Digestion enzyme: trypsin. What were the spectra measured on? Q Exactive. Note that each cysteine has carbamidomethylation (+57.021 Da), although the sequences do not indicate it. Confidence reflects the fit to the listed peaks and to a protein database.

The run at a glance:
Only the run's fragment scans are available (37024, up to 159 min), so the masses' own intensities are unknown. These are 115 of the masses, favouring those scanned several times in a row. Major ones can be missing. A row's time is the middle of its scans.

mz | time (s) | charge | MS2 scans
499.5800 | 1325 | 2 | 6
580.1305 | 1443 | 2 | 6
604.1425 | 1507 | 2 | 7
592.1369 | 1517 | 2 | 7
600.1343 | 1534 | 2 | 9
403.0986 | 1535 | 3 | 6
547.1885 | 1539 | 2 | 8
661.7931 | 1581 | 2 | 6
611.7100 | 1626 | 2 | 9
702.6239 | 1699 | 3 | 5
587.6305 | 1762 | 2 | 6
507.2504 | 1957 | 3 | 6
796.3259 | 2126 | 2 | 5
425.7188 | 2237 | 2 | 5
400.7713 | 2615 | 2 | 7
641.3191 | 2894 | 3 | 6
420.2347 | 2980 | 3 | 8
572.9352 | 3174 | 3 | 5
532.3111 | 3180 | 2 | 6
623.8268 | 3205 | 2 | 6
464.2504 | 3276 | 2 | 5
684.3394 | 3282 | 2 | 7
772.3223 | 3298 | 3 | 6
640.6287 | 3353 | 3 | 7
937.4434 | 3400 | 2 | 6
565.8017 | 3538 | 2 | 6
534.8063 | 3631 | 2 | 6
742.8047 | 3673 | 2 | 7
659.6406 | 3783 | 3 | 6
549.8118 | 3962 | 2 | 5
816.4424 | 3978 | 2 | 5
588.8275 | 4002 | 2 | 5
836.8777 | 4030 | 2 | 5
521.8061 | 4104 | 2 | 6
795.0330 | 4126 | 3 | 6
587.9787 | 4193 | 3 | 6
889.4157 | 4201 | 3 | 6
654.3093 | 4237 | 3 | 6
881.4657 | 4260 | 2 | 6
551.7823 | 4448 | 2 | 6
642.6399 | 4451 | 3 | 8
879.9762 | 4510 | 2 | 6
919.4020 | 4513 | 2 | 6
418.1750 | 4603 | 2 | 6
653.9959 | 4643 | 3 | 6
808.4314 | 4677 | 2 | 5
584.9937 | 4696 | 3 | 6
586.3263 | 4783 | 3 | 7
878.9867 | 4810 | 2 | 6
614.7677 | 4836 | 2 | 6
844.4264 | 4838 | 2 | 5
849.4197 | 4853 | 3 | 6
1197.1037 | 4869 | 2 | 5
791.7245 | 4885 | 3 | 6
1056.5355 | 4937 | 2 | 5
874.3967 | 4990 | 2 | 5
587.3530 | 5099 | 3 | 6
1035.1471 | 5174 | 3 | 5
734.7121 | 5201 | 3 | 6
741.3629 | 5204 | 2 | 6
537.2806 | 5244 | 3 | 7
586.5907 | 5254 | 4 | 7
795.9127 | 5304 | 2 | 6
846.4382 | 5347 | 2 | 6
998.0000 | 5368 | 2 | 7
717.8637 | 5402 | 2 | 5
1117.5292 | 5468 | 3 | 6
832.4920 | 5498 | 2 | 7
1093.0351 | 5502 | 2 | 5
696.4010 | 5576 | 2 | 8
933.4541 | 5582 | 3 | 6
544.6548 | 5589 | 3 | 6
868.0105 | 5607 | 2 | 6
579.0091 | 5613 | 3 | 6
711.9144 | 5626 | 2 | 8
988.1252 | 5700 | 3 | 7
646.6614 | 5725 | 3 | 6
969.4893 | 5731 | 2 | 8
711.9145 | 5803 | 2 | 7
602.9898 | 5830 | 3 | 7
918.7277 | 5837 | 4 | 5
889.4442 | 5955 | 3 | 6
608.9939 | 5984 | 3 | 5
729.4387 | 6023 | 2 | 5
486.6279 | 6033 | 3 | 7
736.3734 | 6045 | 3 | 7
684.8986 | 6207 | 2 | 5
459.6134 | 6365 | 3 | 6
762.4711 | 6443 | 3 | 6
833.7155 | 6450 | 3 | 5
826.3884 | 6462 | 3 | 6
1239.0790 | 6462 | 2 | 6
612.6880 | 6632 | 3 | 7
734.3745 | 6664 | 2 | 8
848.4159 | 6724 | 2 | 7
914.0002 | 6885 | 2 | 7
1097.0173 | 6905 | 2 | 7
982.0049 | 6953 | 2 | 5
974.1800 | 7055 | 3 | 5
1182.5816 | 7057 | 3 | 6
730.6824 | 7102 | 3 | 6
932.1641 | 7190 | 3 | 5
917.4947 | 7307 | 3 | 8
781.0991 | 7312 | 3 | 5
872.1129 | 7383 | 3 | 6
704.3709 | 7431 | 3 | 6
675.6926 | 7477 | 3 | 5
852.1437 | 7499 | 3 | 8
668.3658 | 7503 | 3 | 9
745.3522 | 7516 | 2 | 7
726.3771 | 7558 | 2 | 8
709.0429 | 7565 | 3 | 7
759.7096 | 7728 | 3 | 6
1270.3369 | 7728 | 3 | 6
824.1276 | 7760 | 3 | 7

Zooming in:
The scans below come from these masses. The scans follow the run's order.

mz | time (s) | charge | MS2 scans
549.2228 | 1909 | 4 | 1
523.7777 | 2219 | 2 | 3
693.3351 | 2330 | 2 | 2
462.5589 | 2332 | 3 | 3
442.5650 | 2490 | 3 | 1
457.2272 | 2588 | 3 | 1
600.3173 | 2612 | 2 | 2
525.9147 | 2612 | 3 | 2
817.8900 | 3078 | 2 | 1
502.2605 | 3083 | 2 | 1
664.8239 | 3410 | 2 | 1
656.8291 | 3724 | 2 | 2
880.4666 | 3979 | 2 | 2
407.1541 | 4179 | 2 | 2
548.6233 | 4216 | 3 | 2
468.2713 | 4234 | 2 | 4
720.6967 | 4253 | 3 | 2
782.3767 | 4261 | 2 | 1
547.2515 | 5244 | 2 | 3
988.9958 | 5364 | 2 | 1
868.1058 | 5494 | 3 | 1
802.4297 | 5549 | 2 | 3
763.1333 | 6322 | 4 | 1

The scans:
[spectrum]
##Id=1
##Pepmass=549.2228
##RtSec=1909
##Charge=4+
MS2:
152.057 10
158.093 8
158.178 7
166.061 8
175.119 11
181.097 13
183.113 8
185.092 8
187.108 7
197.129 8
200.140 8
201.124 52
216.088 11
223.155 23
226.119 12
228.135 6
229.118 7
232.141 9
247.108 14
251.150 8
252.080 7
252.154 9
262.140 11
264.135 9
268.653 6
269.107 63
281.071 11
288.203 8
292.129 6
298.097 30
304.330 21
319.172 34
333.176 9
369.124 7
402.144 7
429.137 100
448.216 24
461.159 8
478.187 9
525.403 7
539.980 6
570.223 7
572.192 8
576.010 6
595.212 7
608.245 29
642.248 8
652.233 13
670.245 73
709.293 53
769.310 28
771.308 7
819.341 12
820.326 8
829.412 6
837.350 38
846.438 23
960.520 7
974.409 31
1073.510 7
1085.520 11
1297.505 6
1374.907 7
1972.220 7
Candidate sequences: {"MHCPSGVQYCHQTCESGR": "very high"}
What each peak is: y1 = 175.119 | y2 = 232.141 | y3 = 319.172 | y4 = 448.216 | y5 = 608.245 | y6 = 709.293 | y7 = 837.350 | y8 = 974.409 | y10 = 1297.505 | b2 = 269.107 | b3 = 429.137 | b6 = 670.245 | b7 = 769.310 | y1-NH3 = 158.093 | y7-H2O = 819.341 | y7-NH3 = 820.326 | b5-H2O = 595.212 | b6-H2O = 652.233 | a6 = 642.248 | internal PS = 185.092 | internal VQ-CO = 200.140 | internal VQ = 228.135 | internal QY-CO = 264.135 | internal QY = 292.129 | internal HC = 298.097 | internal CPSG = 402.144 | internal YCH = 461.159

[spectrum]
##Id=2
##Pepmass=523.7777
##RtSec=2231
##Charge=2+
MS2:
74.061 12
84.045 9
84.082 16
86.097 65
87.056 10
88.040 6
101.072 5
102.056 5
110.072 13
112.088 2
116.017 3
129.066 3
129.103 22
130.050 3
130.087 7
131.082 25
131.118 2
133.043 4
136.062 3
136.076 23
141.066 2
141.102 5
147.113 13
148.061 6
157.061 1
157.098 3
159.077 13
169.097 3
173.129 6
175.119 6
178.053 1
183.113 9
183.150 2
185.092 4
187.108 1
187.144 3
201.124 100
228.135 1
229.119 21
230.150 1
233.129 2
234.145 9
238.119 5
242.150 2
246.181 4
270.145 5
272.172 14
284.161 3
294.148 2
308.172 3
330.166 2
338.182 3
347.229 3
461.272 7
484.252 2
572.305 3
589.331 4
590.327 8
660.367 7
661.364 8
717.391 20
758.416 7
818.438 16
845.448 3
Candidate sequences: {"DLTGAQNLSK": "very high"}
What each peak is: y1 = 147.113 | y2 = 234.145 | y3 = 347.229 | y4 = 461.272 | y5 = 589.331 | y6 = 660.367 | y7 = 717.391 | y8 = 818.438 | b2 = 229.119 | b3 = 330.166 | y1-H2O = 129.103 | y1-NH3 = 130.087 | y5-NH3 = 572.305 | a1 = 88.040 | a2 = 201.124 | internal GA = 129.066 | internal TG-CO = 131.082 | internal TG-H2O = 141.066 | internal TG = 159.077 | internal NL = 228.135 | immonium T = 74.061 | immonium Q-NH3 = 84.045 | immonium K-NH3 = 84.082 | immonium L/I = 86.097 | immonium N = 87.056 | immonium Q = 101.072

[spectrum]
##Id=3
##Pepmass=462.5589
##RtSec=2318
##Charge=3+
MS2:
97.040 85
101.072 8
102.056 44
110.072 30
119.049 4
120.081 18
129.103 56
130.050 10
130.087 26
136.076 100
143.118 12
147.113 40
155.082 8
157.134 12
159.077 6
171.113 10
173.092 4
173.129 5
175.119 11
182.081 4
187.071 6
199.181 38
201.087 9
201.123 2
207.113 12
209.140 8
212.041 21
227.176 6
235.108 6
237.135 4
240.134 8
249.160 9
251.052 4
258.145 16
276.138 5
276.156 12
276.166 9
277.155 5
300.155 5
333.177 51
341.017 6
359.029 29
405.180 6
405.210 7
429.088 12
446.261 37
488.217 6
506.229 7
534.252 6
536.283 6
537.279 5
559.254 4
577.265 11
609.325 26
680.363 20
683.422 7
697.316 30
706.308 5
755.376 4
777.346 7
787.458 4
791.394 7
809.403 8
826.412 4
Candidate sequences: {"M[Oxidation]KETAEAYLGEK": "very high"}
What each peak is: y1 = 147.113 | y2 = 276.156 | y3 = 333.177 | y4 = 446.261 | y5 = 609.325 | y6 = 680.363 | y7 = 809.403 | y7 2+ = 405.210 | b2 = 276.138 | b3 = 405.180 | b4 = 506.229 | b5 = 577.265 | b6 = 706.308 | b7 = 777.346 | y1-H2O = 129.103 | y1-NH3 = 130.087 | y2-H2O = 258.145 | y7-H2O = 791.394 | b4-H2O = 488.217 | b5-H2O = 559.254 | internal LG-CO = 143.118 | internal TA-H2O = 155.082 | internal GE-CO = 159.077 | internal LG = 171.113 | internal TA = 173.092 | internal GE = 187.071 | internal AE = 201.087 | internal AY-CO = 207.113 | internal AY = 235.108 | internal YL-CO = 249.160 | internal YL = 277.155 | internal LGE = 300.155 | immonium E = 102.056 | immonium Y = 136.076

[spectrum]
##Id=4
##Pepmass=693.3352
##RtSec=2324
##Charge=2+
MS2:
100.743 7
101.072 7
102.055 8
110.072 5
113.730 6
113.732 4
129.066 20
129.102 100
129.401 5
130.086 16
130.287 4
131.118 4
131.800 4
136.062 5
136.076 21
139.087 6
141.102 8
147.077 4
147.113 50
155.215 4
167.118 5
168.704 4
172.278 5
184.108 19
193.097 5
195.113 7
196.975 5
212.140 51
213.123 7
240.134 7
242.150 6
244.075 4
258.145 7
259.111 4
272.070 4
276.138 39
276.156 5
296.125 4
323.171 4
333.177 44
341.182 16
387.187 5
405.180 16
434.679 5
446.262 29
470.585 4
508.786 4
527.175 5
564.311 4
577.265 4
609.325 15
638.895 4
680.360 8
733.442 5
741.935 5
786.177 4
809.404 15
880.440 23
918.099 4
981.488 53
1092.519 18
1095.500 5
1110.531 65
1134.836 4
The same neutral mass as scan 3, at another charge and at about the same time. The peaks in common include scan 3's b5, y1, y2, y3, y4, y5, y6 and y7.
Candidate sequences: {"M[Oxidation]KETAEAYLGEK": "very high"}
What each peak is: y1 = 147.113 | y2 = 276.156 | y3 = 333.177 | y4 = 446.262 | y5 = 609.325 | y6 = 680.360 | y7 = 809.404 | y8 = 880.440 | y9 = 981.488 | b2 = 276.138 | b3 = 405.180 | b5 = 577.265 | y1-H2O = 129.102 | y1-NH3 = 130.086 | y2-H2O = 258.145 | b2-CH4SO = 212.140 | b2-NH3 = 259.111 | b3-CH4SO = 341.182 | immonium E = 102.055 | immonium Y = 136.076

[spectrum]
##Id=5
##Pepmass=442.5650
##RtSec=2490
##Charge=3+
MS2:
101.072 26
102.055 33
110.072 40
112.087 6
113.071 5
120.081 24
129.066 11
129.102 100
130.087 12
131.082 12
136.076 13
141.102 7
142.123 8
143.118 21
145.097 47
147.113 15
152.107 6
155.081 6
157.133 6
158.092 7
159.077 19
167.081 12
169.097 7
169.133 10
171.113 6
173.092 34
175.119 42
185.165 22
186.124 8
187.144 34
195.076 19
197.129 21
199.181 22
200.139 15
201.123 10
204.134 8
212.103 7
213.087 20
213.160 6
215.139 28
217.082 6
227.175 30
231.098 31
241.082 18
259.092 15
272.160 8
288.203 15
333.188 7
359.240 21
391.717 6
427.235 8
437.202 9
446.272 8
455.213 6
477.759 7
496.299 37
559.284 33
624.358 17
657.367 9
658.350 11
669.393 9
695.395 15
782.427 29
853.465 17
Candidate sequences: {"EELTASAQHALR": "very high"}
What each peak is: y1 = 175.119 | y2 = 288.203 | y3 = 359.240 | y4 = 496.299 | y5 = 624.358 | y6 = 695.395 | y7 = 782.427 | y7 2+ = 391.717 | y8 = 853.465 | y8 2+ = 427.235 | y9 2+ = 477.759 | b2 = 259.092 | y1-NH3 = 158.092 | b2-H2O = 241.082 | b4-H2O = 455.213 | a1 = 102.055 | a2 = 231.098 | immonium Q = 101.072 | immonium H = 110.072 | immonium R-NH3 = 112.087

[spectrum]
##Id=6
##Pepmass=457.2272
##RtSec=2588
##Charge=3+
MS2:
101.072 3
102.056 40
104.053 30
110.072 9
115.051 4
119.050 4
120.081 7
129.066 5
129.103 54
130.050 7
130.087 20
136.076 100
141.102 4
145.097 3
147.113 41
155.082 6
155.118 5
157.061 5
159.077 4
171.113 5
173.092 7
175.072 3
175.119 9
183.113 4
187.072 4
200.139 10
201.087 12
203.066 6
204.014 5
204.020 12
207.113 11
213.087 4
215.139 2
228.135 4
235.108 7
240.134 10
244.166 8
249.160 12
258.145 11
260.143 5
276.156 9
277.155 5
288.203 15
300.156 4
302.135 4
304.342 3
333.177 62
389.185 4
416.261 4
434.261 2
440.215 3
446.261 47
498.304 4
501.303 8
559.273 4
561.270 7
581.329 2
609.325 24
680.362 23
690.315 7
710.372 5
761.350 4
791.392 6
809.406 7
Against scan 3, this peptide measures about 16.00 Da lighter. Shared peaks include scan 3's y1, y2, y3, y4, y5, y6 and y7. Shifted by that mass: scan 3's b2 to 260.143, b3 to 389.185, b5 to 561.270, b6 to 690.315, b7 to 761.350.
Candidate sequences: {"MKETAEAYLGEK": "very high"}
What each peak is: y1 = 147.113 | y2 = 276.156 | y3 = 333.177 | y4 = 446.261 | y5 = 609.325 | y6 = 680.362 | y7 = 809.406 | b2 = 260.143 | b3 = 389.185 | b5 = 561.270 | b6 = 690.315 | b7 = 761.350 | y1-H2O = 129.103 | y1-NH3 = 130.087 | y2-H2O = 258.145 | y7-H2O = 791.392 | internal TA-CO = 145.097 | internal TA-H2O = 155.082 | internal GE-CO = 159.077 | internal LG = 171.113 | internal TA = 173.092 | internal GE = 187.072 | internal AE = 201.087 | internal AY-CO = 207.113 | internal AY = 235.108 | internal YL-CO = 249.160 | internal YL = 277.155 | internal LGE = 300.156 | internal ETA = 302.135 | immonium E = 102.056 | immonium M = 104.053 | immonium Y = 136.076

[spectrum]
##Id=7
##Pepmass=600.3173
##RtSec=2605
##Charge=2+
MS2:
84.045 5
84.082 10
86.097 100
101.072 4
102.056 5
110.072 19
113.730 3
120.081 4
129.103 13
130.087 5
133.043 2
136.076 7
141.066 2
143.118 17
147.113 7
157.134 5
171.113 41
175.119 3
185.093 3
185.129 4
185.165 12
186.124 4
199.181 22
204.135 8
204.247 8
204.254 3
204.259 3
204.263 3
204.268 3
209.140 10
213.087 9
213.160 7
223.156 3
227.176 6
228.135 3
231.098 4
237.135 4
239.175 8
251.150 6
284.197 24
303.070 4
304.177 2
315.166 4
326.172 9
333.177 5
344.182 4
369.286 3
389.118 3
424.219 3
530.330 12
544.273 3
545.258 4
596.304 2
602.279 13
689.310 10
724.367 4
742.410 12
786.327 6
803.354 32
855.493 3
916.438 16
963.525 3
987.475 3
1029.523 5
Candidate sequences: {"VALINSGPDEGK": "very high"}
What each peak is: y1 = 147.113 | y2 = 204.135 | y3 = 333.177 | y5 = 545.258 | y6 = 602.279 | y7 = 689.310 | y8 = 803.354 | y9 = 916.438 | y10 = 1029.523 | b2 = 171.113 | b3 = 284.197 | y1-H2O = 129.103 | y1-NH3 = 130.087 | y2-H2O = 186.124 | y3-H2O = 315.166 | y8-NH3 = 786.327 | a2 = 143.118 | internal AL-CO = 157.134 | internal PD-CO = 185.093 | internal AL = 185.129 | internal LI-CO = 199.181 | internal PD = 213.087 | internal LI = 227.176 | internal IN = 228.135 | immonium E-H2O = 84.045 | immonium K-NH3 = 84.082 | immonium L/I = 86.097 | immonium E = 102.056

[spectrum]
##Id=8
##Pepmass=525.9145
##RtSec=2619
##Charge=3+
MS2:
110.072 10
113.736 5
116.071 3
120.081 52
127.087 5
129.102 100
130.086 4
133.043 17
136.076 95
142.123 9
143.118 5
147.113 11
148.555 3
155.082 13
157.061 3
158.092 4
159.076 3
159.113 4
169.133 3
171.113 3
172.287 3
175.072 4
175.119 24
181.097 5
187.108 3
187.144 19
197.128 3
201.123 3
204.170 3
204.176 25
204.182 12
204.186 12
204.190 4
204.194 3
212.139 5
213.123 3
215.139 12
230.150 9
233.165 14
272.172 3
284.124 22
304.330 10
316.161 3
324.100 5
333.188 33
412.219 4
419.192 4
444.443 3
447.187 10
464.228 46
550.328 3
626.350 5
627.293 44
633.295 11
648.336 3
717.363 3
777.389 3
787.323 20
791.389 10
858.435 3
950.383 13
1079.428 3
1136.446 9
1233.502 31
Candidate sequences: {"ITKPGEYCYMGTR": "very high"}
What each peak is: y1 = 175.119 | y3 = 333.188 | y4 = 464.228 | y5 = 627.293 | y6 = 787.323 | y7 = 950.383 | y8 = 1079.428 | y9 = 1136.446 | y10 = 1233.502 | b2 = 215.139 | b6 = 626.350 | y1-NH3 = 158.092 | y3-NH3 = 316.161 | b2-H2O = 197.128 | a2 = 187.144 | internal PG-CO = 127.087 | internal PG = 155.082 | internal GT = 159.076 | internal TK-H2O = 212.139 | internal TK = 230.150 | internal PGE = 284.124 | internal YC = 324.100 | internal KPGE = 412.219 | internal PGEY = 447.187 | immonium C(cam) = 133.043 | immonium Y = 136.076

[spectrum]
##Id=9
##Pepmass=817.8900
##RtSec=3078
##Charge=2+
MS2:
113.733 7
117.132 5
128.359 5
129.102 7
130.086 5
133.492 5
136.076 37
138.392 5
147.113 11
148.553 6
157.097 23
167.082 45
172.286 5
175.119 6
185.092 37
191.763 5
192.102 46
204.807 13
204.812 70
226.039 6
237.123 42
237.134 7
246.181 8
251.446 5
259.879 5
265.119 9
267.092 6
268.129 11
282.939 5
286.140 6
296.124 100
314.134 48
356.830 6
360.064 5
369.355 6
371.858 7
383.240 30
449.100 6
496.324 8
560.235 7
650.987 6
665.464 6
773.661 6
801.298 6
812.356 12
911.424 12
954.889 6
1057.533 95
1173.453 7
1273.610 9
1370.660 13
Candidate sequences: {"YTPSEPGDYEIHVK": "very high"}
What each peak is: y1 = 147.113 | y2 = 246.181 | y3 = 383.240 | y4 = 496.324 | y9 = 1057.533 | y11 = 1273.610 | y12 = 1370.660 | b2 = 265.119 | y1-H2O = 129.102 | y1-NH3 = 130.086 | b5-H2O = 560.235 | a2 = 237.123 | internal TPS-H2O = 268.129 | internal TPS = 286.140 | internal PSE-H2O = 296.124 | internal PSE = 314.134 | immonium Y = 136.076

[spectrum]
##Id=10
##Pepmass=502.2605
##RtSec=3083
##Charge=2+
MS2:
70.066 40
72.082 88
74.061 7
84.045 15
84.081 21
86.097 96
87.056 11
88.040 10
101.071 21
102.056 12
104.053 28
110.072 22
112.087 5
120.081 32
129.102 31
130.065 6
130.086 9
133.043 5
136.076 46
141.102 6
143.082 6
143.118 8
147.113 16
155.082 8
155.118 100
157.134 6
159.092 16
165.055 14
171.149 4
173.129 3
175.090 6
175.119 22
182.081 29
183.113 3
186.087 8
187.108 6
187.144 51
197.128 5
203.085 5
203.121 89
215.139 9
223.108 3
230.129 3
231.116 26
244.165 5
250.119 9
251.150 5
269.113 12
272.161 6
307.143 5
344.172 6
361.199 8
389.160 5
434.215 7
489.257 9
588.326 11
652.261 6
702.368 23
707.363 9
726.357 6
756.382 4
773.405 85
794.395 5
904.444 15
Candidate sequences: {"VMANVQWR": "very high"}
What each peak is: y1 = 175.119 | y2 = 361.199 | y3 = 489.257 | y4 = 588.326 | y5 = 702.368 | y6 = 773.405 | y7 = 904.444 | b2 = 231.116 | y2-NH3 = 344.172 | y6-NH3 = 756.382 | a2 = 203.121 | immonium V = 72.082 | immonium Q-NH3 = 84.045 | immonium N = 87.056 | immonium Q = 101.071 | immonium M = 104.053 | immonium R-NH3 = 112.087 | immonium W = 159.092

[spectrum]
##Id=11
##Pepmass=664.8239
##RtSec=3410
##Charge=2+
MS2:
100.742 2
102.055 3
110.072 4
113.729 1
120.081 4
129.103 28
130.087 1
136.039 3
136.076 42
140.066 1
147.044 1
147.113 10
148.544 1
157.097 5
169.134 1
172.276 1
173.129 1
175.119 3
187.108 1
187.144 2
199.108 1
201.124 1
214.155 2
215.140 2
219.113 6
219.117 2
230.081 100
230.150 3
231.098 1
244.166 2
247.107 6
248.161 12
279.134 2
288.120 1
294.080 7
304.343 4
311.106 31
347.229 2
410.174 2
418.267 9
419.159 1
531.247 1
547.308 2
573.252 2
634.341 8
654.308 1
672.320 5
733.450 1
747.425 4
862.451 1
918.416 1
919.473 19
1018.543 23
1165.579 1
Candidate sequences: {"YM[Oxidation]VGDISEAVTK": "very high"}
What each peak is: y1 = 147.113 | y2 = 248.161 | y3 = 347.229 | y4 = 418.267 | y5 = 547.308 | y6 = 634.341 | y7 = 747.425 | y8 = 862.451 | y9 = 919.473 | y10 = 1018.543 | y11 = 1165.579 | b2 = 311.106 | b3 = 410.174 | y1-H2O = 129.103 | y1-NH3 = 130.087 | y2-H2O = 230.150 | b2-CH4SO = 247.107 | b9-CH4SO = 918.416 | internal VG = 157.097 | internal IS-CO = 173.129 | internal IS = 201.124 | internal SEA = 288.120 | internal M[Oxidation]VGD = 419.159 | immonium E = 102.055 | immonium Y = 136.076

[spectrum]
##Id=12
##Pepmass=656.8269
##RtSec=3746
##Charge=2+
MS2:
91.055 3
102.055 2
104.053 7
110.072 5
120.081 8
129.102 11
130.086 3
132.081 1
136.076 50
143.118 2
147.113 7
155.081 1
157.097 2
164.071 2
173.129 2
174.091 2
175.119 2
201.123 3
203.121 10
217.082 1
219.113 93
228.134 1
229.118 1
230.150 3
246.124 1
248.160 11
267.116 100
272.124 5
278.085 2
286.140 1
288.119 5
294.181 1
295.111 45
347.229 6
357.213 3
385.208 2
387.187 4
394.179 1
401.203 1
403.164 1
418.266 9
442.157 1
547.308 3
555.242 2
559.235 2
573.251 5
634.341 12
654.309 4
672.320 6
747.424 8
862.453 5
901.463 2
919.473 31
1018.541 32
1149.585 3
Against scan 11, the neutral mass is about 15.99 Da lighter. Shared peaks include that scan's y3, y4, y5, y6, y7, y8, y9 and y10. Shifted by that mass: that scan's b2 to 295.111, b3 to 394.179, y11 to 1149.585.
Candidate sequences: {"YMVGDISEAVTK": "very high"}
What each peak is: y1 = 147.113 | y2 = 248.160 | y3 = 347.229 | y4 = 418.266 | y5 = 547.308 | y6 = 634.341 | y7 = 747.424 | y8 = 862.453 | y9 = 919.473 | y10 = 1018.541 | y11 = 1149.585 | b2 = 295.111 | b3 = 394.179 | y1-H2O = 129.102 | y1-NH3 = 130.086 | y2-H2O = 230.150 | y9-H2O = 901.463 | a2 = 267.116 | internal VG = 157.097 | internal IS-CO = 173.129 | internal IS = 201.123 | internal SE = 217.082 | internal DI = 229.118 | internal VGD = 272.124 | internal GDI = 286.140 | internal SEA = 288.119 | internal VGDI = 385.208 | internal SEAV = 387.187 | internal ISEA = 401.203 | internal MVGD = 403.164 | immonium E = 102.055 | immonium M = 104.053 | immonium Y = 136.076

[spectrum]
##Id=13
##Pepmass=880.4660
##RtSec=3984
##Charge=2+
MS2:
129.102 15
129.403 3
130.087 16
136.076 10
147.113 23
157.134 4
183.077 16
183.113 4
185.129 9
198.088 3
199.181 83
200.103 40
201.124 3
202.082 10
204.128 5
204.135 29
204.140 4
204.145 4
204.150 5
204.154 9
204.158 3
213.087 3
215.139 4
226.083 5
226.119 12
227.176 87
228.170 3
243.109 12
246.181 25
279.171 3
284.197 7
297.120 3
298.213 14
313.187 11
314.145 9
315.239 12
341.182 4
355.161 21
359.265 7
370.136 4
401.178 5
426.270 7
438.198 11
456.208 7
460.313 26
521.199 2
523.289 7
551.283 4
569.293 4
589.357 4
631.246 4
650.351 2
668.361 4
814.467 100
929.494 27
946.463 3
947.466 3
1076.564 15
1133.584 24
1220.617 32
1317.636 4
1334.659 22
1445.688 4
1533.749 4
Candidate sequences: {"LLAQNSGFDPQETIVK": "very high"}
What each peak is: y1 = 147.113 | y2 = 246.181 | y3 = 359.265 | y4 = 460.313 | y5 = 589.357 | y7 = 814.467 | y8 = 929.494 | y9 = 1076.564 | y10 = 1133.584 | y11 = 1220.617 | y12 = 1334.659 | y14 = 1533.749 | b2 = 227.176 | b3 = 298.213 | b4 = 426.270 | b9 = 946.463 | y1-H2O = 129.102 | y1-NH3 = 130.087 | y2-H2O = 228.170 | y12-NH3 = 1317.636 | y13-NH3 = 1445.688 | b5-NH3 = 523.289 | a2 = 199.181 | internal LA-CO = 157.134 | internal LA = 185.129 | internal AQ = 200.103 | internal NS = 202.082 | internal DP = 213.087 | internal TI = 215.139 | internal PQ = 226.119 | internal QN = 243.109 | internal LAQ = 313.187 | internal AQN = 314.145 | internal PQE = 355.161 | internal AQNS = 401.178 | internal PQET = 456.208 | internal PQETI = 569.293 | internal PQETIV = 668.361 | b9 M+1 = 947.466

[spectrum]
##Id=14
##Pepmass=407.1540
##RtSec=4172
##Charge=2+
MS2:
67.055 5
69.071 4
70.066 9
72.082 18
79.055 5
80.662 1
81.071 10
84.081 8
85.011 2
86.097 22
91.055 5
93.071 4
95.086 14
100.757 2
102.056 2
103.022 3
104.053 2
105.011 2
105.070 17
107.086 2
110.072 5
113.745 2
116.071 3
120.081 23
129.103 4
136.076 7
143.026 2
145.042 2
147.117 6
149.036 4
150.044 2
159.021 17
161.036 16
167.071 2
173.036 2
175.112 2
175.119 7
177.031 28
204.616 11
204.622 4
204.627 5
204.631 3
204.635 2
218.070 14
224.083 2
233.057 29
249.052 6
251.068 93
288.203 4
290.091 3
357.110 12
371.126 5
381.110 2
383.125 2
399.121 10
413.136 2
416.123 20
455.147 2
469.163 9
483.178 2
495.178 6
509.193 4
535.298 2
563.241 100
Candidate sequences: no peptide assigned

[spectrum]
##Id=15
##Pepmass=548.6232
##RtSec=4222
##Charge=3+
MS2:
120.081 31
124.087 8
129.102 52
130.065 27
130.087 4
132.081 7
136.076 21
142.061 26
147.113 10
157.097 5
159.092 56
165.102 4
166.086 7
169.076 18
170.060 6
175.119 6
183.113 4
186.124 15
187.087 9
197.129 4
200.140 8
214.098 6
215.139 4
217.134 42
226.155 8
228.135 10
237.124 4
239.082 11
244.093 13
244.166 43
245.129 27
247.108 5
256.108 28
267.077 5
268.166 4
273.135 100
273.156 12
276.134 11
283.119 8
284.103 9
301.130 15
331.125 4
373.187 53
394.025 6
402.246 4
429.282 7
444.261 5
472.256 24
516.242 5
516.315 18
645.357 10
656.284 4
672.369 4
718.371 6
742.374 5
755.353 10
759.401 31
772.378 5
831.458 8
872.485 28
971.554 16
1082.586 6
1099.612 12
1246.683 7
Candidate sequences: {"NWPFQVINESGKPK": "very high"}
What each peak is: y1 = 147.113 | y2 = 244.166 | y4 = 429.282 | y5 = 516.315 | y6 = 645.357 | y7 = 759.401 | y8 = 872.485 | y9 = 971.554 | y10 = 1099.612 | y11 = 1246.683 | y12 2+ = 672.369 | b2 = 301.130 | b6 = 772.378 | y1-H2O = 129.102 | y1-NH3 = 130.087 | y2-H2O = 226.155 | y7-NH3 = 742.374 | y10-NH3 = 1082.586 | b2-H2O = 283.119 | b2-NH3 = 284.103 | b5-NH3 = 656.284 | b6-NH3 = 755.353 | a2 = 273.135 | internal GK = 186.124 | internal QV-CO = 200.140 | internal PF-CO = 217.134 | internal QV = 228.135 | internal NE = 244.093 | internal PF = 245.129 | internal SGK = 273.156 | internal FQ = 276.134 | internal NES = 331.125 | internal PFQ = 373.187 | internal PFQV = 472.256 | immonium F = 120.081 | immonium W = 159.092

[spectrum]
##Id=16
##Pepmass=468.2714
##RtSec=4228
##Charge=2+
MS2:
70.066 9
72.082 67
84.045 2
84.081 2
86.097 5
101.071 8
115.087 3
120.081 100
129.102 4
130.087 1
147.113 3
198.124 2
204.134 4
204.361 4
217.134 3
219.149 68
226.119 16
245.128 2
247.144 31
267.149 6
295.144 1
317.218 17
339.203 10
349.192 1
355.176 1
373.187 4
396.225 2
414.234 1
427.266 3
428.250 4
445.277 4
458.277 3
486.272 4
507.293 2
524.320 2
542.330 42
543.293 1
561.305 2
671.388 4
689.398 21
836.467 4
Candidate sequences: {"VFFPQLGK": "very high"}
What each peak is: y1 = 147.113 | y2 = 204.134 | y3 = 317.218 | y4 = 445.277 | y5 = 542.330 | y6 = 689.398 | y7 = 836.467 | b2 = 247.144 | y1-H2O = 129.102 | y1-NH3 = 130.087 | y4-H2O = 427.266 | y4-NH3 = 428.250 | a2 = 219.149 | internal PQ-CO = 198.124 | internal FP-CO = 217.134 | internal PQ = 226.119 | internal FP = 245.128 | internal FF-CO = 267.149 | internal FF = 295.144 | internal PQL = 339.203 | internal FPQ = 373.187 | internal PQLG = 396.225 | internal FPQL = 486.272 | immonium P = 70.066 | immonium V = 72.082 | immonium Q-NH3 = 84.045 | immonium K-NH3 = 84.081 | immonium L/I = 86.097 | immonium Q = 101.071 | immonium F = 120.081

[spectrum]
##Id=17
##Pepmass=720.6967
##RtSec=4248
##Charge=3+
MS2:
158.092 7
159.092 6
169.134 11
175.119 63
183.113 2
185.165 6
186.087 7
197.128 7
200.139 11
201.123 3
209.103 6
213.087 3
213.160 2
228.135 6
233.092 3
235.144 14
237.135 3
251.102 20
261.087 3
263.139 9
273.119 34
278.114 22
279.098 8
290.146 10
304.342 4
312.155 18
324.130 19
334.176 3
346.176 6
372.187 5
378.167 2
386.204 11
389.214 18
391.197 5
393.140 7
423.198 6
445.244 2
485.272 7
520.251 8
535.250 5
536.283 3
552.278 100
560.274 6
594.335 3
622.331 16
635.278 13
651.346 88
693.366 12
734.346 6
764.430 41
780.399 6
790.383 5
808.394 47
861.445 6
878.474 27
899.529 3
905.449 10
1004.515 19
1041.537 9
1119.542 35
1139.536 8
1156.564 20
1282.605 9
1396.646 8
Candidate sequences: {"SGQLVHADPVDYNLVYVDR": "very high"}
What each peak is: y1 = 175.119 | y2 = 290.146 | y3 = 389.214 | y4 = 552.278 | y5 = 651.346 | y6 = 764.430 | y7 = 878.474 | y8 = 1041.537 | y9 = 1156.564 | b3 = 273.119 | b4 = 386.204 | b5 = 485.272 | b6 = 622.331 | b7 = 693.366 | b8 = 808.394 | b9 = 905.449 | b10 = 1004.515 | b11 = 1119.542 | b11 2+ = 560.274 | b12 = 1282.605 | b13 = 1396.646 | y1-NH3 = 158.092 | y3-NH3 = 372.187 | y4-NH3 = 535.250 | y7-NH3 = 861.445 | y9-NH3 = 1139.536 | b8-H2O = 790.383 | a6 = 594.335 | a8 = 780.399 | internal PV-CO = 169.134 | internal LV-CO = 185.165 | internal GQ = 186.087 | internal PV = 197.128 | internal NL-CO = 200.139 | internal HA = 209.103 | internal DP = 213.087 | internal LV = 213.160 | internal NL = 228.135 | internal VY-CO = 235.144 | internal VH = 237.135 | internal DY-CO = 251.102 | internal VY = 263.139 | internal YN = 278.114 | internal DY = 279.098 | internal DPV = 312.155 | internal HAD = 324.130 | internal VDY = 378.167 | internal YNL = 391.197 | internal DYN = 393.140 | internal VHAD = 423.198

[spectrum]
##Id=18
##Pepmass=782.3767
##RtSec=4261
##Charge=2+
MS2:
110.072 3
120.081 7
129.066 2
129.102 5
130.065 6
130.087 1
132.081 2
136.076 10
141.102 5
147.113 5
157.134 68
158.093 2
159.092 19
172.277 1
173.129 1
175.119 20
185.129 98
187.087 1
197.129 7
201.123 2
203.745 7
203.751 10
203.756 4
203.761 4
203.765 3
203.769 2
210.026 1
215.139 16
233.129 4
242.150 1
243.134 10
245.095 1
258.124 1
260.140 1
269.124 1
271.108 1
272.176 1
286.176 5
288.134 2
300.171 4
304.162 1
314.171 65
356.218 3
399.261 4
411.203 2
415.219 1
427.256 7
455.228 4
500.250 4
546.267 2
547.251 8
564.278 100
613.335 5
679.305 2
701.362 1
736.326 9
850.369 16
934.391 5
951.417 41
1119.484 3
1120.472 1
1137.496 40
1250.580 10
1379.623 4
Candidate sequences: {"ALEIWTNGDPYER": "very high"}
What each peak is: y1 = 175.119 | y2 = 304.162 | y4 = 564.278 | y5 = 679.305 | y6 = 736.326 | y7 = 850.369 | y8 = 951.417 | y9 = 1137.496 | y10 = 1250.580 | y11 = 1379.623 | b2 = 185.129 | b3 = 314.171 | b4 = 427.256 | b5 = 613.335 | y1-NH3 = 158.093 | y4-H2O = 546.267 | y4-NH3 = 547.251 | y8-NH3 = 934.391 | y9-H2O = 1119.484 | y9-NH3 = 1120.472 | a2 = 157.134 | a3 = 286.176 | a4 = 399.261 | internal LE-CO = 215.139 | internal LE = 243.134 | internal WT-CO = 260.140 | internal IW-CO = 272.176 | internal WT = 288.134 | internal IW = 300.171 | internal LEI = 356.218 | immonium Y = 136.076 | immonium W = 159.092

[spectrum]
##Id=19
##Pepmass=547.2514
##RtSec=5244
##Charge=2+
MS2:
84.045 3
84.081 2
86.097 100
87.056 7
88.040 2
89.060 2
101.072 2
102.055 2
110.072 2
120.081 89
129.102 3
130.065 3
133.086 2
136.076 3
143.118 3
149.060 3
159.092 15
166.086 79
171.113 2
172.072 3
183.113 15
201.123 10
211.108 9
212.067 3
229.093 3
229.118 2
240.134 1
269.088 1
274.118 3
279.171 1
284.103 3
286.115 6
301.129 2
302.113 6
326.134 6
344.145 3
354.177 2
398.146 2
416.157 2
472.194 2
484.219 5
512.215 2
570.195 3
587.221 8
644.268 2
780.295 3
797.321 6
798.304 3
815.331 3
Candidate sequences: {"EVDWNNGIF": "very high"}
What each peak is: y1 = 166.086 | y2 = 279.171 | b2 = 229.118 | b3 = 344.145 | b5 = 644.268 | b7 = 815.331 | b2-H2O = 211.108 | b3-H2O = 326.134 | b4-H2O = 512.215 | b7-H2O = 797.321 | b7-NH3 = 798.304 | a1 = 102.055 | a2 = 201.123 | internal GI-CO = 143.118 | internal GI = 171.113 | internal NG = 172.072 | internal NN = 229.093 | internal DW-CO = 274.118 | internal NNG = 286.115 | internal WN = 301.129 | internal DW = 302.113 | internal DWN = 416.157 | internal WNNG = 472.194 | immonium E-H2O = 84.045 | immonium L/I = 86.097 | immonium N = 87.056 | immonium D = 88.040 | immonium F = 120.081 | immonium W = 159.092

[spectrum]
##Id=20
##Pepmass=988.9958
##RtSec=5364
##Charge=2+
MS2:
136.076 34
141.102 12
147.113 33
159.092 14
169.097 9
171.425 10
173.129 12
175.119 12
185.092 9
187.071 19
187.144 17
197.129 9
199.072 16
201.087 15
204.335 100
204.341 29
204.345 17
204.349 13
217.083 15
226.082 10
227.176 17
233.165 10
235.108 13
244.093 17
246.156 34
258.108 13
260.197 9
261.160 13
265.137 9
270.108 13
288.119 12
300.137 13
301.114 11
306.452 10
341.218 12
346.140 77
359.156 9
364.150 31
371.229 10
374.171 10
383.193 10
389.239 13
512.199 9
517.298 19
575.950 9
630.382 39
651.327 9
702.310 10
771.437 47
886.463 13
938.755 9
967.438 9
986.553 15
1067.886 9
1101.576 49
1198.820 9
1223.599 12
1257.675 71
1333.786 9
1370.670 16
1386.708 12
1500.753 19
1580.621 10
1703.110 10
Candidate sequences: {"ESFLNEGVDEQVLQELK": "very high"}
What each peak is: y1 = 147.113 | y2 = 260.197 | y3 = 389.239 | y4 = 517.298 | y5 = 630.382 | y8 = 986.553 | y9 = 1101.576 | y11 = 1257.675 | y12 = 1386.708 | y13 = 1500.753 | b2 = 217.083 | b3 = 364.150 | y3-H2O = 371.229 | b2-H2O = 199.072 | b3-H2O = 346.140 | b6-H2O = 702.310 | internal NEG = 301.114 | internal QVL = 341.218

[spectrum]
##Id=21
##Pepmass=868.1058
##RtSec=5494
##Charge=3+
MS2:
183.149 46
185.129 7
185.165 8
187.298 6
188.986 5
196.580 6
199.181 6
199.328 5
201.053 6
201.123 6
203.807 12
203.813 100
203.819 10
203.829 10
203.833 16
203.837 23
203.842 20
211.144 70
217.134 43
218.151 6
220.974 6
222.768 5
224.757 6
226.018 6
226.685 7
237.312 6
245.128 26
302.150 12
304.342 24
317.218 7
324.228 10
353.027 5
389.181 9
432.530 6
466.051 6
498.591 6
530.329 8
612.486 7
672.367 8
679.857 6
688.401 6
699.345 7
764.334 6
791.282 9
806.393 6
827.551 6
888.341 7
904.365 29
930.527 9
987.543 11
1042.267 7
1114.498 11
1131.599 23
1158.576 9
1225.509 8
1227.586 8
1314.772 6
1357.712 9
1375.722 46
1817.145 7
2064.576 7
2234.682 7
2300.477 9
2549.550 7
Candidate sequences: {"LCNDQCIPLIPFGSGTGLEGGVVAK": "high"}
What each peak is: y2 = 218.151 | y3 = 317.218 | y6 = 530.329 | y10 = 930.527 | y11 = 987.543 | y13 = 1131.599 | y15 = 1375.722 | b6 = 791.282 | b7 = 904.365 | b9 = 1114.498 | b10 = 1227.586 | y2-NH3 = 201.123 | y15-H2O = 1357.712 | y15-NH3 2+ = 679.857 | internal PFG = 302.150 | internal IPL = 324.228 | internal PFGS = 389.181

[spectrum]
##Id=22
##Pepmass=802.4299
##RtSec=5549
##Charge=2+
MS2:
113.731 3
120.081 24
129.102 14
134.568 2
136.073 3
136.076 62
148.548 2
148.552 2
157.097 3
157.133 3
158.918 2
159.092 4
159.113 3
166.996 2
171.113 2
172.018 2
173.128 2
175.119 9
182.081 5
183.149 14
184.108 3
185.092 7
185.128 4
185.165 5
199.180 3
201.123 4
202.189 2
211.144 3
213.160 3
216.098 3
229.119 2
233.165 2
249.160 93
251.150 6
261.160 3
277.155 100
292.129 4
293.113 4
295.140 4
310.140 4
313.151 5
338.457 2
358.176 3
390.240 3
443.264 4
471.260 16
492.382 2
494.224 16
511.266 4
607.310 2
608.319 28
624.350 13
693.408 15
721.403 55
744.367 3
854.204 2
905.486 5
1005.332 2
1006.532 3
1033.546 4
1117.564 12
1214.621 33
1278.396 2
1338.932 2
Candidate sequences: {"IYIPPYLHLPSQY": "very high"}
What each peak is: y1 = 182.081 | y2 = 310.140 | y4 = 494.224 | y5 = 607.310 | y6 = 744.367 | y9 = 1117.564 | y10 = 1214.621 | b2 = 277.155 | b3 = 390.240 | y2-H2O = 292.129 | y2-NH3 = 293.113 | a2 = 249.160 | internal PS-CO = 157.097 | internal IP-CO = 183.149 | internal PS = 185.092 | internal IP = 211.144 | internal SQ = 216.098 | internal LH = 251.150 | internal PSQ-H2O = 295.140 | internal PSQ = 313.151 | internal PPY = 358.176 | internal YIPP = 471.260 | internal PYLH = 511.266 | internal PPYLH = 608.319 | internal PYLHL = 624.350 | internal PPYLHL = 721.403 | immonium Y = 136.076

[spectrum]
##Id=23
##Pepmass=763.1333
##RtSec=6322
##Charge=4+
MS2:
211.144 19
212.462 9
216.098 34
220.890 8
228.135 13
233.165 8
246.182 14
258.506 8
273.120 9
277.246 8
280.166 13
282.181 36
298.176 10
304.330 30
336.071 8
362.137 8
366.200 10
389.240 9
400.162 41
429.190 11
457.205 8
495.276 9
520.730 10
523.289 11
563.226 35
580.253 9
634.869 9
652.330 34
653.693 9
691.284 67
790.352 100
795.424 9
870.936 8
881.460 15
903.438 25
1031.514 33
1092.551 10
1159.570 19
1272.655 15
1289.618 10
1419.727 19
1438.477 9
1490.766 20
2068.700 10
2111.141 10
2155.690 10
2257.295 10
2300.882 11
Candidate sequences: {"DFHYQVLSQGSSPLAFIQEHVQKYVE": "high"}
What each peak is: y8 = 1031.514 | y9 = 1159.570 | y10 = 1272.655 | y11 = 1419.727 | y12 = 1490.766 | b3 = 400.162 | b4 = 563.226 | b5 = 691.284 | b6 = 790.352 | b7 = 903.438 | internal PL = 211.144 | internal SQ = 216.098 | internal QV = 228.135 | internal SQG = 273.120 | internal SPL-H2O = 280.166 | internal PLA = 282.181 | internal SPL = 298.176 | internal HYQ = 429.190

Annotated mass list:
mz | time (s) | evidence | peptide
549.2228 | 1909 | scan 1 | MHCPSGVQYCHQTCESGR
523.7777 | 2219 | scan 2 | DLTGAQNLSK
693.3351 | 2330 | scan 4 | M[Oxidation]KETAEAYLGEK
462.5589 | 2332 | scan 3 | M[Oxidation]KETAEAYLGEK
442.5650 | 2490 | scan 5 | EELTASAQHALR
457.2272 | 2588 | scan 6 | MKETAEAYLGEK
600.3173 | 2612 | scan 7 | VALINSGPDEGK
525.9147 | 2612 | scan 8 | ITKPGEYCYMGTR
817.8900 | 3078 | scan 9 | YTPSEPGDYEIHVK
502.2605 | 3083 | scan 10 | VMANVQWR
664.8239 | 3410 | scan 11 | YM[Oxidation]VGDISEAVTK
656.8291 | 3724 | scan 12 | YMVGDISEAVTK
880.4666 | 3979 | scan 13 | LLAQNSGFDPQETIVK
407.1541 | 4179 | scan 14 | not assigned
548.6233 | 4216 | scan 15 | NWPFQVINESGKPK
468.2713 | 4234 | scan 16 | VFFPQLGK
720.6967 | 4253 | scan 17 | SGQLVHADPVDYNLVYVDR
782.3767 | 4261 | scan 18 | ALEIWTNGDPYER
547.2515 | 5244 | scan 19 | EVDWNNGIF
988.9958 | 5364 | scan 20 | ESFLNEGVDEQVLQELK
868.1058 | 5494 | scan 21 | LCNDQCIPLIPFGSGTGLEGGVVAK
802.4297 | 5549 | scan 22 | IYIPPYLHLPSQY
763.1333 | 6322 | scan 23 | DFHYQVLSQGSSPLAFIQEHVQKYVE